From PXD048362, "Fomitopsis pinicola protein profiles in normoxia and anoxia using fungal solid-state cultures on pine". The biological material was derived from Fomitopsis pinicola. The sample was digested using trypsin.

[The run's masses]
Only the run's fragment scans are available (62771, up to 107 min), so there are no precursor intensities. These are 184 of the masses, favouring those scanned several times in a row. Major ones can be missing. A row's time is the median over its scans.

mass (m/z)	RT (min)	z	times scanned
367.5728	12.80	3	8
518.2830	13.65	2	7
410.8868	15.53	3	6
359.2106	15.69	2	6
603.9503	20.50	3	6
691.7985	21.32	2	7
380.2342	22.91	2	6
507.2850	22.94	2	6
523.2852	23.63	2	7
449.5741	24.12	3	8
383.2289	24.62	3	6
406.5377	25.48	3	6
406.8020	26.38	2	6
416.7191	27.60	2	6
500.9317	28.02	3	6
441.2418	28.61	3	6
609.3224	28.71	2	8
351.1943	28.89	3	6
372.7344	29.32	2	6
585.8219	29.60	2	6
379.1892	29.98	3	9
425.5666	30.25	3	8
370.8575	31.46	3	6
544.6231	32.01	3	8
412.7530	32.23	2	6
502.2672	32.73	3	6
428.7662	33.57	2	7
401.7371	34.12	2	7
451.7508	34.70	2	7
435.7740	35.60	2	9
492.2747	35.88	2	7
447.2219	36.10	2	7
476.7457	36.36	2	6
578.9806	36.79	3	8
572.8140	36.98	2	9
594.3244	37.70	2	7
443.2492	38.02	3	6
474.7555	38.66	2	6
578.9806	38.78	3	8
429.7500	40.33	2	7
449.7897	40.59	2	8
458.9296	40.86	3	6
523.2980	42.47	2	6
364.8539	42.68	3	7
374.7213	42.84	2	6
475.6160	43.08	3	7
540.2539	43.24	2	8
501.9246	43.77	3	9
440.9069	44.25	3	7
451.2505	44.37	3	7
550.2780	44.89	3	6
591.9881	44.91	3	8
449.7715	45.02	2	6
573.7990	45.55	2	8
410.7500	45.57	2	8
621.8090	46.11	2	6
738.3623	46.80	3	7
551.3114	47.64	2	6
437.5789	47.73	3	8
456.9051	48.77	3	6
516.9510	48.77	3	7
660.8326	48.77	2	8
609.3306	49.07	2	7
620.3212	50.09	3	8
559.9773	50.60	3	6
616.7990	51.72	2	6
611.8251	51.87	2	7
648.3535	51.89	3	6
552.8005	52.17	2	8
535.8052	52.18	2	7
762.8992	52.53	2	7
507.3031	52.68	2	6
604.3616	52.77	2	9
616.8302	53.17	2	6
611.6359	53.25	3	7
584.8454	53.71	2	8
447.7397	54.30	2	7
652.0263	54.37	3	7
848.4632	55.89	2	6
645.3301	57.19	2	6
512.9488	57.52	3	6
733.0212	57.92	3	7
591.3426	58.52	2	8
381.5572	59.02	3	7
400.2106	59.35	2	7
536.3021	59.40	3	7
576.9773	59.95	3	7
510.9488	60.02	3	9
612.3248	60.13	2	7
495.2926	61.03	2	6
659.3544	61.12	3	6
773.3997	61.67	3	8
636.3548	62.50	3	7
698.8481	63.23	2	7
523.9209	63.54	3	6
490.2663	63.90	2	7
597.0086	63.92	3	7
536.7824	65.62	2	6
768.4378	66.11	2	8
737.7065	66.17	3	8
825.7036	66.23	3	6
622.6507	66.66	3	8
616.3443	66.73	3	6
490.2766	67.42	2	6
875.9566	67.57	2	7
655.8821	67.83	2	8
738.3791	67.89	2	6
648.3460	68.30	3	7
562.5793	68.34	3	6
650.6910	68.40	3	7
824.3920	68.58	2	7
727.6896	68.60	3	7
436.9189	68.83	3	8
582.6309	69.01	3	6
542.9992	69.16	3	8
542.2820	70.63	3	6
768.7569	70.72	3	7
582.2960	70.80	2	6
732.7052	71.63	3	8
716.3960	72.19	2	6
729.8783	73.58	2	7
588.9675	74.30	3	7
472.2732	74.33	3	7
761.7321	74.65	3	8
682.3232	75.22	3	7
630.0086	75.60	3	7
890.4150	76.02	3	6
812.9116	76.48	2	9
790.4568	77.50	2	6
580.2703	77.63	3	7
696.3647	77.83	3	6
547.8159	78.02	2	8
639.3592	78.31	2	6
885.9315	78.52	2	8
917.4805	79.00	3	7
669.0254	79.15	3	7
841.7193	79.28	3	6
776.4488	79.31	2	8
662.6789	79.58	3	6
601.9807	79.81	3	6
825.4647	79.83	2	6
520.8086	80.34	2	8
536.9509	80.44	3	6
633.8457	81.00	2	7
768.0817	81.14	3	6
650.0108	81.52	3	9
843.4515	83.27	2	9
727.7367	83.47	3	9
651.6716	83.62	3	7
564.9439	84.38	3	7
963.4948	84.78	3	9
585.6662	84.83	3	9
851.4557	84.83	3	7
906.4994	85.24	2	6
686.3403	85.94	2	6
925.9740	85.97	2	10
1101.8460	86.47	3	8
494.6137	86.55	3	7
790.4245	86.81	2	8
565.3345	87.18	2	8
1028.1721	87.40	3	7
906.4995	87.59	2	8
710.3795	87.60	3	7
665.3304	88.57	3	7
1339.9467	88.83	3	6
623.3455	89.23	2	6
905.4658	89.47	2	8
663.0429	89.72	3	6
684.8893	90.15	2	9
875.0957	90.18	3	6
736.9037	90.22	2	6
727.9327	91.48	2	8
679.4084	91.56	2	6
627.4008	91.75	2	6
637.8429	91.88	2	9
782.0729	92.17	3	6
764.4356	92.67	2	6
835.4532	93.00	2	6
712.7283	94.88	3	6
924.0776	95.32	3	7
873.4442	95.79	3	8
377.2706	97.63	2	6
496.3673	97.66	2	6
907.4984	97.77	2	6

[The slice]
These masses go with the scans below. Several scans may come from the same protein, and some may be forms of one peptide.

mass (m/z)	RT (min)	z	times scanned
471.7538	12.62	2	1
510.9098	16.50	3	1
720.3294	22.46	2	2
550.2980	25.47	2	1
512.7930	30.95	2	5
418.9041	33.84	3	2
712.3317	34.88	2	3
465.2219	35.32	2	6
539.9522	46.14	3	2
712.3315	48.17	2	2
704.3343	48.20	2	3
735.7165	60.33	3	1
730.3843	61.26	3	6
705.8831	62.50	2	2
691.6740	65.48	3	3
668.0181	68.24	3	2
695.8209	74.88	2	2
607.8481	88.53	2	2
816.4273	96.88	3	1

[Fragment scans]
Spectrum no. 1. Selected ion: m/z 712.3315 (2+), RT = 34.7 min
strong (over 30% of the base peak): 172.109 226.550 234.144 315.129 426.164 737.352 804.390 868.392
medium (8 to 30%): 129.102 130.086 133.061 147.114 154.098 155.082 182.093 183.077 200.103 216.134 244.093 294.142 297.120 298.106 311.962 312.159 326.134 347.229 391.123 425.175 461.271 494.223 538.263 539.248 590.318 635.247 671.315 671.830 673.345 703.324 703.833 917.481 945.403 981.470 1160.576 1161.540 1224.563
Peptide call: QADQLMM[Oxidation]ENISK, probability 98%
Protein: Glutamate decarboxylase (FOMPIDRAFT_1056929, S8ESI2, Fomitopsis schrenkii)
What each peak is: [(147.114, "y(1)+"), (234.144, "y(2)+"), (347.229, "y(3)+"), (461.271, "y(4)+"), (590.318, "y(5)+"), (737.352, "y(6)+"), (868.392, "y(7)+"), (981.470, "y(8)+"), (1224.563, "y(10)+"), (200.103, "b(2)+"), (315.129, "b(3)+"), (129.102, "y(1)-H2O+"), (130.086, "y(1)-NH3+"), (216.134, "y(2)-H2O+"), (804.390, "y(7)-CH4SO+"), (917.481, "y(8)-CH4SO+"), (182.093, "b(2)-H2O+"), (183.077, "b(2)-NH3+"), (297.120, "b(3)-H2O+"), (298.106, "b(3)-NH3+"), (425.175, "b(4)-H2O+"), (426.164, "b(4)-NH3+"), (538.263, "b(5)-H2O+"), (539.248, "b(5)-NH3+"), (172.109, "a(2)+"), (703.324, "precursor-H2O++"), (244.093, "int. DQ")]

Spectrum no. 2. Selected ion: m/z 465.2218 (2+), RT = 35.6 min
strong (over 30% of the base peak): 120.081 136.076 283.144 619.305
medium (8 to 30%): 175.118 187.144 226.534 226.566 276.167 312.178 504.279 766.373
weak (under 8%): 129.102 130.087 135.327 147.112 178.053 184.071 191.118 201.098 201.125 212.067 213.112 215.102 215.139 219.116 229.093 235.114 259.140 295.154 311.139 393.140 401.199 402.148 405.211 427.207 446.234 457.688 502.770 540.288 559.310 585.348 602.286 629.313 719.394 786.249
Peptide call: YFDVETR, probability 99%
Protein: Glutamate decarboxylase (FOMPIDRAFT_1056929, S8ESI2, Fomitopsis schrenkii)
What each peak is: [(175.118, "y(1)+"), (276.167, "y(2)+"), (405.211, "y(3)+"), (504.279, "y(4)+"), (619.305, "y(5)+"), (766.373, "y(6)+"), (311.139, "b(2)+"), (259.140, "y(2)-NH3+"), (283.144, "a(2)+"), (215.102, "int. DV"), (120.081, "imm. F"), (136.076, "imm. Y")]

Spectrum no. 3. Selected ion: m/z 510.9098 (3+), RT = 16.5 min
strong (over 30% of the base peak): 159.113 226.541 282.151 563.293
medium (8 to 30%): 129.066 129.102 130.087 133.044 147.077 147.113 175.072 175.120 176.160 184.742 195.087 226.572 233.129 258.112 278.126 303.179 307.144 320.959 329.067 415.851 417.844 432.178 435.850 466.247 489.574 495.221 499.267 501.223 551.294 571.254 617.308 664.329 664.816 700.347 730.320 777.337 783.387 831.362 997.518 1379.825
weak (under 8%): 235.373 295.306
Peptide call: SSTGHTIM[Oxidation]HPYGAR, probability 99%
Protein: Glutamate decarboxylase (FOMPIDRAFT_1056929, S8ESI2, Fomitopsis schrenkii)
What each peak is: [(175.120, "y(1)+"), (303.179, "y(3)+"), (466.247, "y(4)+"), (563.293, "y(5)+"), (282.151, "y(5)++"), (700.347, "y(6)+"), (175.072, "b(2)+"), (571.254, "b(6)+"), (831.362, "b(8)+"), (783.387, "y(7)-CH4SO+"), (997.518, "y(9)-CH4SO+"), (258.112, "b(3)-H2O+"), (147.077, "a(2)+"), (489.574, "precursor-CH4SO+++")]

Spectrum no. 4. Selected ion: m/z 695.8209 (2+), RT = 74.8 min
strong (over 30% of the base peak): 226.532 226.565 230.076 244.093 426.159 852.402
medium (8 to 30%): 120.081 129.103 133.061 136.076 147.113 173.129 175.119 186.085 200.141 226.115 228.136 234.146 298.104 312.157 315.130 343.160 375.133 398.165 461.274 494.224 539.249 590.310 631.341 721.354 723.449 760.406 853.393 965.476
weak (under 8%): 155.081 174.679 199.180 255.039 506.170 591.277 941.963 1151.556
Against scan 1, the neutral mass is about 33.02 Da lighter. The peaks in common include scan 1's y(1)+, y(2)+, y(4)+ and y(5)+.
Peptide call: [Gln->pyro-Glu]-QADQLMMENISK, probability 99%
Protein: Glutamate decarboxylase (FOMPIDRAFT_1056929, S8ESI2, Fomitopsis schrenkii)
What each peak is: [(147.113, "y(1)+"), (234.146, "y(2)+"), (461.274, "y(4)+"), (590.310, "y(5)+"), (721.354, "y(6)+"), (852.402, "y(7)+"), (965.476, "y(8)+"), (298.104, "b(3)+"), (426.159, "b(4)+"), (539.249, "b(5)+"), (129.103, "y(1)-H2O+"), (155.081, "a(2)+"), (398.165, "a(4)+"), (315.130, "int. ADQ"), (375.133, "int. MEN")]

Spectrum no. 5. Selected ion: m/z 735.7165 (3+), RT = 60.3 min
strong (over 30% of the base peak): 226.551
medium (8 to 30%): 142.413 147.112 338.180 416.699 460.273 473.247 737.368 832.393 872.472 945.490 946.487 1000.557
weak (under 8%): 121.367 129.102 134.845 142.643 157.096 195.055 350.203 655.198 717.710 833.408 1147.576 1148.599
Peptide call: SIHEPGPNIIM[Oxidation]GANAQVALEK, probability 90%
Protein: Glutamate decarboxylase (FOMPIDRAFT_1056929, S8ESI2, Fomitopsis schrenkii)
What each peak is: [(147.112, "y(1)+"), (460.273, "y(4)+"), (872.472, "y(8)+"), (1000.557, "y(10)+"), (1147.576, "y(11)+"), (338.180, "b(3)+"), (832.393, "b(8)+"), (416.699, "b(8)++"), (945.490, "b(9)+"), (473.247, "b(9)++"), (129.102, "y(1)-H2O+"), (946.487, "b(9)+ isotope")]

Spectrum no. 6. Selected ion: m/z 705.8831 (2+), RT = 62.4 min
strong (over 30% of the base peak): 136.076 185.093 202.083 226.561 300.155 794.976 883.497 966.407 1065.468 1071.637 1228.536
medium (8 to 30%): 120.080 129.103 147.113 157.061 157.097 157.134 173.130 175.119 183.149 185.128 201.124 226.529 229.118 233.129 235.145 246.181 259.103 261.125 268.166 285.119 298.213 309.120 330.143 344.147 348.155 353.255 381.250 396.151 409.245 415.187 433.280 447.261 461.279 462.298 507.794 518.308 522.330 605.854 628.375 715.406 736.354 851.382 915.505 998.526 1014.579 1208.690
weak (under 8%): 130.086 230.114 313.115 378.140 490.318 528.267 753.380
Peptide call: ALDLDPASPTALAR, probability 99%
Protein: Carboxylic ester hydrolase (FOMPIDRAFT_1131047, S8DU50, Fomitopsis schrenkii)
What each peak is: [(175.119, "y(1)+"), (628.375, "y(6)+"), (715.406, "y(7)+"), (883.497, "y(9)+"), (998.526, "y(10)+"), (185.128, "b(2)+"), (300.155, "b(3)+"), (528.267, "b(5)+"), (157.134, "a(2)+")]
Further peaks fit a co-eluting peptide: SPYVDDWNFNR, charge 2, m/z 706.82; its peaks: b(2)+ 185.093, b(3)+ 348.155, y(5)+ 736.354, y(6)+ 851.382, y(7)+ 966.407, y(8)+ 1065.468, y(9)+ 1228.536

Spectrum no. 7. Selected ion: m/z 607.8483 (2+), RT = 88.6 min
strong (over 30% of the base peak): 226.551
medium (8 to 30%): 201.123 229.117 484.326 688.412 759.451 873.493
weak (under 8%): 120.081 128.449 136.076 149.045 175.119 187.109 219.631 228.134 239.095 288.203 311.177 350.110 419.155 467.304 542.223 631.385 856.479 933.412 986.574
Peptide call: DLLNAGFPVLR, probability 99%
Protein: Carboxylic ester hydrolase (FOMPIDRAFT_1131047, S8DU50, Fomitopsis schrenkii)
What each peak is: [(175.119, "y(1)+"), (288.203, "y(2)+"), (484.326, "y(4)+"), (631.385, "y(5)+"), (688.412, "y(6)+"), (759.451, "y(7)+"), (873.493, "y(8)+"), (986.574, "y(9)+"), (229.117, "b(2)+"), (201.123, "a(2)+"), (228.134, "int. LN"), (120.081, "imm. F")]

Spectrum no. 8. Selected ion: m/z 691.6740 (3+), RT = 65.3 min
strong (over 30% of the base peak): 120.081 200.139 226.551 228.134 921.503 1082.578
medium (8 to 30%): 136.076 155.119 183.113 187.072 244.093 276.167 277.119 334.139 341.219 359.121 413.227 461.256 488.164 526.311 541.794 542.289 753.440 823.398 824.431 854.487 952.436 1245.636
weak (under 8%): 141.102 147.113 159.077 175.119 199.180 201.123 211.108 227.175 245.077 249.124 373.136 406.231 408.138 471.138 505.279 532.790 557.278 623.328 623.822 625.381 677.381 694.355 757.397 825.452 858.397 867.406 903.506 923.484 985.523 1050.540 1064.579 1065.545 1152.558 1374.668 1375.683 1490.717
Peptide call: NLIDQDEYPMTQVIHTR, probability 99%
Protein: Glutamate decarboxylase (FOMPIDRAFT_1056929, S8ESI2, Fomitopsis schrenkii)
What each peak is: [(175.119, "y(1)+"), (276.167, "y(2)+"), (413.227, "y(3)+"), (526.311, "y(4)+"), (625.381, "y(5)+"), (753.440, "y(6)+"), (854.487, "y(7)+"), (985.523, "y(8)+"), (1082.578, "y(9)+"), (541.794, "y(9)++"), (1245.636, "y(10)+"), (623.328, "y(10)++"), (228.134, "b(2)+"), (341.219, "b(3)+"), (1064.579, "y(9)-H2O+"), (1065.545, "y(9)-NH3+"), (532.790, "y(9)-H2O++"), (858.397, "y(14)-NH3++"), (211.108, "b(2)-NH3+"), (200.139, "a(2)+"), (199.180, "int. LI-CO"), (227.175, "int. LI"), (244.093, "int. DQ"), (245.077, "int. DE"), (359.121, "int. DQD"), (373.136, "int. QDE"), (408.138, "int. DEY"), (488.164, "int. DQDE"), (557.278, "int. PMTQV"), (136.076, "imm. Y")]
Further peaks fit a co-eluting peptide: GEFEPFGTITSAK, charge 2, m/z 692.34; its peaks: y(1)+ 147.113, b(2)+ 187.072, b(3)+ 334.139, y(4)+ 406.231, y(7)+ 677.381, y(9)+ 921.503

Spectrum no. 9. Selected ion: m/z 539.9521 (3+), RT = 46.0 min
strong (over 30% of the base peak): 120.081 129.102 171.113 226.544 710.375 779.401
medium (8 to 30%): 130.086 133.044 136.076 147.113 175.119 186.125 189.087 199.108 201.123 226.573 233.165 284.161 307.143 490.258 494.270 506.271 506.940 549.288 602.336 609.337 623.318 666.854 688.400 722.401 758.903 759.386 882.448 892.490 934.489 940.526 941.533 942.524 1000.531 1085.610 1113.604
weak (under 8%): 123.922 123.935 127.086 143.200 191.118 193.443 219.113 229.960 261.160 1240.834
Peptide call: TPSELRPQFAALC[Carbamidomethyl]K, probability 99%
Protein: Carboxylic ester hydrolase (FOMPIDRAFT_1131047, S8DU50, Fomitopsis schrenkii)
What each peak is: [(147.113, "y(1)+"), (307.143, "y(2)+"), (934.489, "y(8)+"), (602.336, "y(10)++"), (666.854, "y(11)++"), (710.375, "y(12)++"), (758.903, "y(13)++"), (506.271, "y(13)+++"), (199.108, "b(2)+"), (129.102, "y(1)-H2O+"), (130.086, "y(1)-NH3+"), (171.113, "a(2)+"), (120.081, "imm. F"), (133.044, "imm. C(cam)")]

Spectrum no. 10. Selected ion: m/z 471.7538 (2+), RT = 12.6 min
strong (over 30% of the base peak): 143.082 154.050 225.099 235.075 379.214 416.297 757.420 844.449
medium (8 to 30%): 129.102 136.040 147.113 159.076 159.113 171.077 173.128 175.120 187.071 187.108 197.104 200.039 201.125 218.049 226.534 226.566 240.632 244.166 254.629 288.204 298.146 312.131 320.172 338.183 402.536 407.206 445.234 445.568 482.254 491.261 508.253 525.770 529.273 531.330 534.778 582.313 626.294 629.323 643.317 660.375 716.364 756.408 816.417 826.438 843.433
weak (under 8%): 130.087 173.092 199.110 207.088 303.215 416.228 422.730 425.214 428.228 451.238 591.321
Peptide call: VSINTSGHK, probability 90%
Protein: Glutamate decarboxylase (FOMPIDRAFT_1056929, S8ESI2, Fomitopsis schrenkii)
What each peak is: [(147.113, "y(1)+"), (428.228, "y(4)+"), (529.273, "y(5)+"), (643.317, "y(6)+"), (756.408, "y(7)+"), (843.433, "y(8)+"), (187.108, "b(2)+"), (129.102, "y(1)-H2O+"), (130.087, "y(1)-NH3+"), (626.294, "y(6)-NH3+"), (159.113, "a(2)+")]

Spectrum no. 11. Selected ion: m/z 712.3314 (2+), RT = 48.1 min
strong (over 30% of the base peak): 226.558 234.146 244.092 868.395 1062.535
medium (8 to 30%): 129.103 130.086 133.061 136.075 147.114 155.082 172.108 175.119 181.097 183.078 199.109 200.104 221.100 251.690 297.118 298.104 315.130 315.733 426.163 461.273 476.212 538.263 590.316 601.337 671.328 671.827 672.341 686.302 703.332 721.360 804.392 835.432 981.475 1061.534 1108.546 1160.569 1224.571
Same precursor as scan 1, but 13 min later. A modification may sit on another residue here, which would move the fragments between the two sites. The peaks in common include scan 1's b(3)+, y(1)+, y(2)+, y(4)+, y(5)+, y(7)+, y(8)+ and y(10)+.
Peptide call: QADQLM[Oxidation]MENISK, probability 95%
Protein: Glutamate decarboxylase (FOMPIDRAFT_1056929, S8ESI2, Fomitopsis schrenkii)
What each peak is: [(147.114, "y(1)+"), (234.146, "y(2)+"), (461.273, "y(4)+"), (590.316, "y(5)+"), (721.360, "y(6)+"), (868.395, "y(7)+"), (981.475, "y(8)+"), (1224.571, "y(10)+"), (200.104, "b(2)+"), (315.130, "b(3)+"), (129.103, "y(1)-H2O+"), (130.086, "y(1)-NH3+"), (804.392, "y(7)-CH4SO+"), (1160.569, "y(10)-CH4SO+"), (183.078, "b(2)-NH3+"), (297.118, "b(3)-H2O+"), (298.104, "b(3)-NH3+"), (426.163, "b(4)-NH3+"), (538.263, "b(5)-H2O+"), (172.108, "a(2)+"), (703.332, "precursor-H2O++"), (244.092, "int. DQ")]

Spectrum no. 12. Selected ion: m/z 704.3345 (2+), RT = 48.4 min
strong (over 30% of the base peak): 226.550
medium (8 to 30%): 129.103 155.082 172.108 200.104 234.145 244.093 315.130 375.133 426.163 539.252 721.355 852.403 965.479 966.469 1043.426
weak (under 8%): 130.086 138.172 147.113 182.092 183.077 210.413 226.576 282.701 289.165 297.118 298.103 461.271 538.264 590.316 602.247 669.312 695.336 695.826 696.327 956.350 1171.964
Compared with scan 11, the neutral mass is about 15.99 Da lighter. The peaks in common include scan 11's b(2)+, b(3)+, y(1)+, y(2)+, y(4)+, y(5)+ and y(6)+. Shifted by that mass: that scan's y(7)+ to 852.403, y(8)+ to 965.479.
Peptide call: QADQLMMENISK, probability 99%
Protein: Glutamate decarboxylase (FOMPIDRAFT_1056929, S8ESI2, Fomitopsis schrenkii)
What each peak is: [(147.113, "y(1)+"), (234.145, "y(2)+"), (461.271, "y(4)+"), (590.316, "y(5)+"), (721.355, "y(6)+"), (852.403, "y(7)+"), (965.479, "y(8)+"), (200.104, "b(2)+"), (315.130, "b(3)+"), (129.103, "y(1)-H2O+"), (130.086, "y(1)-NH3+"), (182.092, "b(2)-H2O+"), (183.077, "b(2)-NH3+"), (297.118, "b(3)-H2O+"), (298.103, "b(3)-NH3+"), (426.163, "b(4)-NH3+"), (538.264, "b(5)-H2O+"), (539.252, "b(5)-NH3+"), (1043.426, "b(9)-H2O+"), (172.108, "a(2)+"), (695.336, "precursor-H2O++"), (695.826, "precursor-NH3++"), (244.093, "int. DQ"), (375.133, "int. MEN"), (696.327, "precursor-NH3++ isotope")]

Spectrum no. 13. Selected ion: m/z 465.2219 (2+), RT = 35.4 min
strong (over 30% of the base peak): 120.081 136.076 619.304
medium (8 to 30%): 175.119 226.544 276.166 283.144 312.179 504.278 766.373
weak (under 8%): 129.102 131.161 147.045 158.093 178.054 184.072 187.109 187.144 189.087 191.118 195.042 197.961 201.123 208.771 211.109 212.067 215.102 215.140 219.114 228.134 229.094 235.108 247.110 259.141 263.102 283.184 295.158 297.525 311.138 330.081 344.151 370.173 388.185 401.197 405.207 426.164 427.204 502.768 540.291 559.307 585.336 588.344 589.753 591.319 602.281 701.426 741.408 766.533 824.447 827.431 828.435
Same precursor as scan 2 and at about the same time. The peaks in common include scan 2's b(2)+, y(1)+, y(2)+, y(3)+, y(4)+, y(5)+ and y(6)+.
Peptide call: YFDVETR, probability 99%
Protein: Glutamate decarboxylase (FOMPIDRAFT_1056929, S8ESI2, Fomitopsis schrenkii)
What each peak is: [(175.119, "y(1)+"), (276.166, "y(2)+"), (405.207, "y(3)+"), (504.278, "y(4)+"), (619.304, "y(5)+"), (766.373, "y(6)+"), (311.138, "b(2)+"), (426.164, "b(3)+"), (158.093, "y(1)-NH3+"), (259.141, "y(2)-NH3+"), (388.185, "y(3)-NH3+"), (602.281, "y(5)-NH3+"), (283.144, "a(2)+"), (187.109, "int. DV-CO"), (215.102, "int. DV"), (235.108, "int. FD-CO"), (263.102, "int. FD"), (120.081, "imm. F"), (136.076, "imm. Y")]

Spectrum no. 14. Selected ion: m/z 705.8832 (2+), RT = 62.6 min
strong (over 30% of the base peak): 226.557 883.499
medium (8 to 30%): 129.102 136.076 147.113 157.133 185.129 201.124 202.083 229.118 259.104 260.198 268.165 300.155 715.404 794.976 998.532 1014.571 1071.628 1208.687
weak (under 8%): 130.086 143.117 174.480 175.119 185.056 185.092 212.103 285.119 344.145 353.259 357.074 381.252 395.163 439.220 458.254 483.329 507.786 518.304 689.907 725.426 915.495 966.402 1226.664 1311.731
Same precursor as scan 6 and at about the same time. The peaks in common include scan 6's b(2)+, b(3)+, y(1)+, y(7)+, y(9)+ and y(10)+.
Peptide call: ALDLDPASPTALAR, probability 90%
Protein: Carboxylic ester hydrolase (FOMPIDRAFT_1131047, S8DU50, Fomitopsis schrenkii)
What each peak is: [(175.119, "y(1)+"), (715.404, "y(7)+"), (883.499, "y(9)+"), (998.532, "y(10)+"), (185.129, "b(2)+"), (300.155, "b(3)+"), (157.133, "a(2)+"), (344.145, "int. DLD")]

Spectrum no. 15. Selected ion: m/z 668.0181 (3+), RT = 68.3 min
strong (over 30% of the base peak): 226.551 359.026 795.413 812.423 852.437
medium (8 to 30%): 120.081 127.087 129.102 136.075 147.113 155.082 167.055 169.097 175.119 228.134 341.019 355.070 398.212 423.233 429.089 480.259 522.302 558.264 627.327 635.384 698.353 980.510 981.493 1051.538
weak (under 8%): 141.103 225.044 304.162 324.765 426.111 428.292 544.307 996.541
Peptide call: ALTHVIETDAVGPAFGTFR, probability 99%
Protein: Carboxylic ester hydrolase (FOMPIDRAFT_1131047, S8DU50, Fomitopsis schrenkii)
What each peak is: [(175.119, "y(1)+"), (480.259, "y(4)+"), (627.327, "y(5)+"), (698.353, "y(6)+"), (795.413, "y(7)+"), (398.212, "y(7)++"), (852.437, "y(8)+"), (423.233, "b(4)+"), (522.302, "b(5)+"), (635.384, "b(6)+"), (980.510, "b(9)+"), (1051.538, "b(10)+"), (228.134, "int. AVG"), (120.081, "imm. F")]

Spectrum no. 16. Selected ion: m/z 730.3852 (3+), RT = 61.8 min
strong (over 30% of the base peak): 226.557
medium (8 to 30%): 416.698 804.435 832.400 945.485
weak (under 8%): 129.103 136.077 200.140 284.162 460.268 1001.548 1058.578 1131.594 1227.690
Compared with scan 5, the neutral mass is about 15.99 Da lighter. Shared peaks include scan 5's b(8)+, b(8)++, b(9)+ and y(4)+. Shifted by that mass: scan 5's y(11)+ to 1131.594.
Peptide call: SIHEPGPNIIMGANAQVALEK, probability 60%
Protein: Glutamate decarboxylase (FOMPIDRAFT_1056929, S8ESI2, Fomitopsis schrenkii), if the peptide is right
What each peak is: [(460.268, "y(4)+"), (1131.594, "y(11)+"), (832.400, "b(8)+"), (416.698, "b(8)++"), (945.485, "b(9)+"), (1058.578, "b(10)+"), (129.103, "y(1)-H2O+"), (804.435, "y(16)-H2O++")]

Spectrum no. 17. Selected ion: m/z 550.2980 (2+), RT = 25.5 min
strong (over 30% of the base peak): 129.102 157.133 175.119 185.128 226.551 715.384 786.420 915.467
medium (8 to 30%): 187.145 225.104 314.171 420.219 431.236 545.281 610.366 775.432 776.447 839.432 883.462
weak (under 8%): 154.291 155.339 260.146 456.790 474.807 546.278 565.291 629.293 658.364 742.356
Peptide call: ALEAGLNANAR, probability 99%
Protein: Carboxylic ester hydrolase (FOMPIDRAFT_1131047, S8DU50, Fomitopsis schrenkii)
What each peak is: [(175.119, "y(1)+"), (431.236, "y(4)+"), (545.281, "y(5)+"), (658.364, "y(6)+"), (715.384, "y(7)+"), (786.420, "y(8)+"), (915.467, "y(9)+"), (185.128, "b(2)+"), (314.171, "b(3)+"), (157.133, "a(2)+")]

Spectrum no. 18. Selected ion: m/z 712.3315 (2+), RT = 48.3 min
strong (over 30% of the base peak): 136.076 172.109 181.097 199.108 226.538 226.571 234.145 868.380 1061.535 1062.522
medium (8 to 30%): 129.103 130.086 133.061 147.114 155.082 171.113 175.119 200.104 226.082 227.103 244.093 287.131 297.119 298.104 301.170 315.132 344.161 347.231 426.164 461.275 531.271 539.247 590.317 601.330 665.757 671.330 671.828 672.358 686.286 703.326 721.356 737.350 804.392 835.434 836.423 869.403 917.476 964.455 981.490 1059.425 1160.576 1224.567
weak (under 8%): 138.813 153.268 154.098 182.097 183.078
Same precursor as scan 1, but 14 min later. A modification may sit on another residue here, which would move the fragments between the two sites. The peaks in common include that scan's b(3)+, y(1)+, y(2)+, y(3)+, y(4)+, y(5)+, y(8)+ and y(10)+.
Peptide call: QADQLM[Oxidation]MENISK, probability 95%
Protein: Glutamate decarboxylase (FOMPIDRAFT_1056929, S8ESI2, Fomitopsis schrenkii)
What each peak is: [(147.114, "y(1)+"), (234.145, "y(2)+"), (347.231, "y(3)+"), (461.275, "y(4)+"), (590.317, "y(5)+"), (721.356, "y(6)+"), (981.490, "y(8)+"), (1224.567, "y(10)+"), (200.104, "b(2)+"), (315.132, "b(3)+"), (129.103, "y(1)-H2O+"), (130.086, "y(1)-NH3+"), (804.392, "y(7)-CH4SO+"), (917.476, "y(8)-CH4SO+"), (964.455, "y(8)-NH3+"), (1160.576, "y(10)-CH4SO+"), (183.078, "b(2)-NH3+"), (297.119, "b(3)-H2O+"), (298.104, "b(3)-NH3+"), (426.164, "b(4)-NH3+"), (539.247, "b(5)-NH3+"), (686.286, "b(6)-NH3+"), (1059.425, "b(9)-H2O+"), (172.109, "a(2)+"), (703.326, "precursor-H2O++")]

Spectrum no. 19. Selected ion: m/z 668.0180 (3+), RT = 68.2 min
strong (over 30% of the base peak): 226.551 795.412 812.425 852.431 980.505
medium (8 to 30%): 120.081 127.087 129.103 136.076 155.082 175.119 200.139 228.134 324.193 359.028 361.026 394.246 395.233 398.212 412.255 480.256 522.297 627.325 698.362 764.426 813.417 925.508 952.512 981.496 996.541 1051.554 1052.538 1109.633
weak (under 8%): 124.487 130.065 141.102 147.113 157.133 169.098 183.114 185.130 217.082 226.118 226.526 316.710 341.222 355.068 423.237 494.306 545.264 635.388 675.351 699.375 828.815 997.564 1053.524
The same precursor as scan 15 and at about the same time. Recurring here: scan 15's b(10)+, y(1)+, y(4)+, y(5)+, y(6)+, y(7)+, y(7)++ and y(8)+.
Peptide call: ALTHVIETDAVGPAFGTFR, probability 99%
Protein: Carboxylic ester hydrolase (FOMPIDRAFT_1131047, S8DU50, Fomitopsis schrenkii)
What each peak is: [(175.119, "y(1)+"), (480.256, "y(4)+"), (627.325, "y(5)+"), (698.362, "y(6)+"), (795.412, "y(7)+"), (398.212, "y(7)++"), (852.431, "y(8)+"), (185.130, "b(2)+"), (423.237, "b(4)+"), (522.297, "b(5)+"), (635.388, "b(6)+"), (764.426, "b(7)+"), (980.505, "b(9)+"), (1051.554, "b(10)+"), (157.133, "a(2)+"), (494.306, "a(5)+"), (952.512, "a(9)+"), (226.118, "int. GPA"), (228.134, "int. AVG"), (120.081, "imm. F")]

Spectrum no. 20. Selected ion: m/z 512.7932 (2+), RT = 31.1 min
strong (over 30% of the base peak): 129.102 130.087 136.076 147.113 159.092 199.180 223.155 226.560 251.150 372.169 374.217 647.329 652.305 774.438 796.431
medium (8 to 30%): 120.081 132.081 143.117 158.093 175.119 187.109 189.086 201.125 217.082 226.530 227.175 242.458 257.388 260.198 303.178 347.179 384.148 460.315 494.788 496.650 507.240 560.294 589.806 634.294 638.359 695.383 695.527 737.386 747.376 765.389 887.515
Peptide call: HLNAESLLK, probability 99%
Protein: Glutamate decarboxylase (FOMPIDRAFT_1056929, S8ESI2, Fomitopsis schrenkii)
What each peak is: [(147.113, "y(1)+"), (260.198, "y(2)+"), (460.315, "y(4)+"), (774.438, "y(7)+"), (887.515, "y(8)+"), (251.150, "b(2)+"), (652.305, "b(6)+"), (765.389, "b(7)+"), (129.102, "y(1)-H2O+"), (130.087, "y(1)-NH3+"), (347.179, "b(3)-H2O+"), (634.294, "b(6)-H2O+"), (747.376, "b(7)-H2O+"), (223.155, "a(2)+")]
Further peaks fit a co-eluting peptide: YAHYVGQASWAGAR, charge 3, m/z 512.92; its peaks: y(1)+ 175.119, y(3)+ 303.178, b(3)+ 372.169, y(4)+ 374.217, y(5)+ 560.294, y(6)+ 647.329

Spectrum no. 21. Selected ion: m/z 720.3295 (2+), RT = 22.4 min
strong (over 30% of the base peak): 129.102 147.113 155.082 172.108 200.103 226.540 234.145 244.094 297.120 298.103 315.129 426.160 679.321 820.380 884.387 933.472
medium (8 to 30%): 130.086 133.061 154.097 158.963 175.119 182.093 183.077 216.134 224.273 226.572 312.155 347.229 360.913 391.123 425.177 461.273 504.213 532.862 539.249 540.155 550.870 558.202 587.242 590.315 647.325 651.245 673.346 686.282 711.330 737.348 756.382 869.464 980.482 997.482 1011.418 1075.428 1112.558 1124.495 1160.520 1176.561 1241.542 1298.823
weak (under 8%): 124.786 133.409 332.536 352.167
Compared with scan 1, this peptide measures about 16.00 Da heavier. The peaks in common include scan 1's b(2)+, b(3)+, y(1)+, y(2)+, y(3)+, y(4)+, y(5)+ and y(6)+. Moved by the same mass: that scan's y(7)+ to 884.387.
Peptide call: QADQLM[Oxidation]M[Oxidation]ENISK, probability 99%
Protein: Glutamate decarboxylase (FOMPIDRAFT_1056929, S8ESI2, Fomitopsis schrenkii)
What each peak is: [(147.113, "y(1)+"), (234.145, "y(2)+"), (347.229, "y(3)+"), (461.273, "y(4)+"), (590.315, "y(5)+"), (737.348, "y(6)+"), (884.387, "y(7)+"), (200.103, "b(2)+"), (315.129, "b(3)+"), (129.102, "y(1)-H2O+"), (130.086, "y(1)-NH3+"), (216.134, "y(2)-H2O+"), (933.472, "y(8)-CH4SO+"), (1176.561, "y(10)-CH4SO+"), (182.093, "b(2)-H2O+"), (183.077, "b(2)-NH3+"), (297.120, "b(3)-H2O+"), (298.103, "b(3)-NH3+"), (425.177, "b(4)-H2O+"), (426.160, "b(4)-NH3+"), (539.249, "b(5)-NH3+"), (686.282, "b(6)-NH3+"), (1075.428, "b(9)-H2O+"), (172.108, "a(2)+"), (711.330, "precursor-H2O++"), (244.094, "int. DQ"), (504.213, "int. DQLM[Oxidation]")]

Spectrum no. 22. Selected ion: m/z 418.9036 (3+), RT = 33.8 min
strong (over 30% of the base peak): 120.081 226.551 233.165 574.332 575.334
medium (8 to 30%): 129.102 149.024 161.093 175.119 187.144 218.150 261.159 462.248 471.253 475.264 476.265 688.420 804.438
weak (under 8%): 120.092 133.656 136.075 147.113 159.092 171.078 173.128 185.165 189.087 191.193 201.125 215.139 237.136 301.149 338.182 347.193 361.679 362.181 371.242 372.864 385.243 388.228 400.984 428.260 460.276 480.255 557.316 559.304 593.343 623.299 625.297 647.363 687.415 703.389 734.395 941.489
Peptide call: ITVHTQFGPVR, probability 99%
Protein: Carboxylic ester hydrolase (FOMPIDRAFT_1131047, S8DU50, Fomitopsis schrenkii)
What each peak is: [(175.119, "y(1)+"), (371.242, "y(3)+"), (428.260, "y(4)+"), (575.334, "y(5)+"), (703.389, "y(6)+"), (804.438, "y(7)+"), (941.489, "y(8)+"), (471.253, "y(8)++"), (215.139, "b(2)+"), (462.248, "y(8)-H2O++"), (187.144, "a(2)+"), (173.128, "int. TV-CO"), (201.125, "int. TV"), (237.136, "int. VH"), (338.182, "int. TVH"), (120.081, "imm. F")]

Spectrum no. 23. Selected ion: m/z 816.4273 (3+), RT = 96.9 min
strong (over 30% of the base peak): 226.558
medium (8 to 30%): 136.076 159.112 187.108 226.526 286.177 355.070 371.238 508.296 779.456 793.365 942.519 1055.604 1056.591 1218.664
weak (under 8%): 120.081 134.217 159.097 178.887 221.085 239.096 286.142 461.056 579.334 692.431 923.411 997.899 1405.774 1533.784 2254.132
Peptide call: SVVLGDLTEEWYLYSIAHPVR, probability 99%
Protein: Carboxylic ester hydrolase (FOMPIDRAFT_1131047, S8DU50, Fomitopsis schrenkii)
What each peak is: [(371.238, "y(3)+"), (508.296, "y(4)+"), (579.334, "y(5)+"), (692.431, "y(6)+"), (779.456, "y(7)+"), (942.519, "y(8)+"), (1055.604, "y(9)+"), (1218.664, "y(10)+"), (1533.784, "y(12)+"), (187.108, "b(2)+"), (286.177, "b(3)+"), (159.112, "a(2)+"), (286.142, "int. LGD"), (136.076, "imm. Y")]

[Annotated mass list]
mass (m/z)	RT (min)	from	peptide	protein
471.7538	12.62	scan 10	VSINTSGHK	Glutamate decarboxylase (S8ESI2)
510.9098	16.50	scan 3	SSTGHTIM[Oxidation]HPYGAR	Glutamate decarboxylase (S8ESI2)
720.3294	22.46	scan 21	QADQLM[Oxidation]M[Oxidation]ENISK	Glutamate decarboxylase (S8ESI2)
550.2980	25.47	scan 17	ALEAGLNANAR	Carboxylic ester hydrolase (S8DU50)
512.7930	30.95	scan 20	HLNAESLLK	Glutamate decarboxylase (S8ESI2)
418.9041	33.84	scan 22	ITVHTQFGPVR	Carboxylic ester hydrolase (S8DU50)
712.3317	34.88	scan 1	QADQLMM[Oxidation]ENISK	Glutamate decarboxylase (S8ESI2)
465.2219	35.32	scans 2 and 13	YFDVETR	Glutamate decarboxylase (S8ESI2)
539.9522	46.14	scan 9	TPSELRPQFAALC[Carbamidomethyl]K	Carboxylic ester hydrolase (S8DU50)
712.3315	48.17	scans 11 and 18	QADQLM[Oxidation]MENISK	Glutamate decarboxylase (S8ESI2)
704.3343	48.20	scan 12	QADQLMMENISK	Glutamate decarboxylase (S8ESI2)
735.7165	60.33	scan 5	SIHEPGPNIIM[Oxidation]GANAQVALEK	Glutamate decarboxylase (S8ESI2)
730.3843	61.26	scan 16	SIHEPGPNIIMGANAQVALEK (uncertain)	Glutamate decarboxylase (S8ESI2), if the peptide is right
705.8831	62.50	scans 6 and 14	ALDLDPASPTALAR	Carboxylic ester hydrolase (S8DU50)
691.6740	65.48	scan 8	NLIDQDEYPMTQVIHTR	Glutamate decarboxylase (S8ESI2)
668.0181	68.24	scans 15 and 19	ALTHVIETDAVGPAFGTFR	Carboxylic ester hydrolase (S8DU50)
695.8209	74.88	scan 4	[Gln->pyro-Glu]-QADQLMMENISK	Glutamate decarboxylase (S8ESI2)
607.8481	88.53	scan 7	DLLNAGFPVLR	Carboxylic ester hydrolase (S8DU50)
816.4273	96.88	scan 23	SVVLGDLTEEWYLYSIAHPVR	Carboxylic ester hydrolase (S8DU50)

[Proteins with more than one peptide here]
- Scans 1, 2, 3, 4, 5, 8, 10, 11, 12, 13, 18, 20 and 21: 7 peptides of Glutamate decarboxylase (FOMPIDRAFT_1056929, S8ESI2, Fomitopsis schrenkii). These scans cover residues 6-14, 27-40, 90-118, 168-188, 192-198 and 289-297 of its 535 residues. Scan 16 may belong here too.
- Scans 6, 7, 9, 14, 15, 17, 19, 22 and 23: 7 peptides of Carboxylic ester hydrolase (FOMPIDRAFT_1131047, S8DU50, Fomitopsis schrenkii). These scans cover residues 17-27, 250-277, 285-303, 337-357, 417-427 and 480-490 of its 533 residues.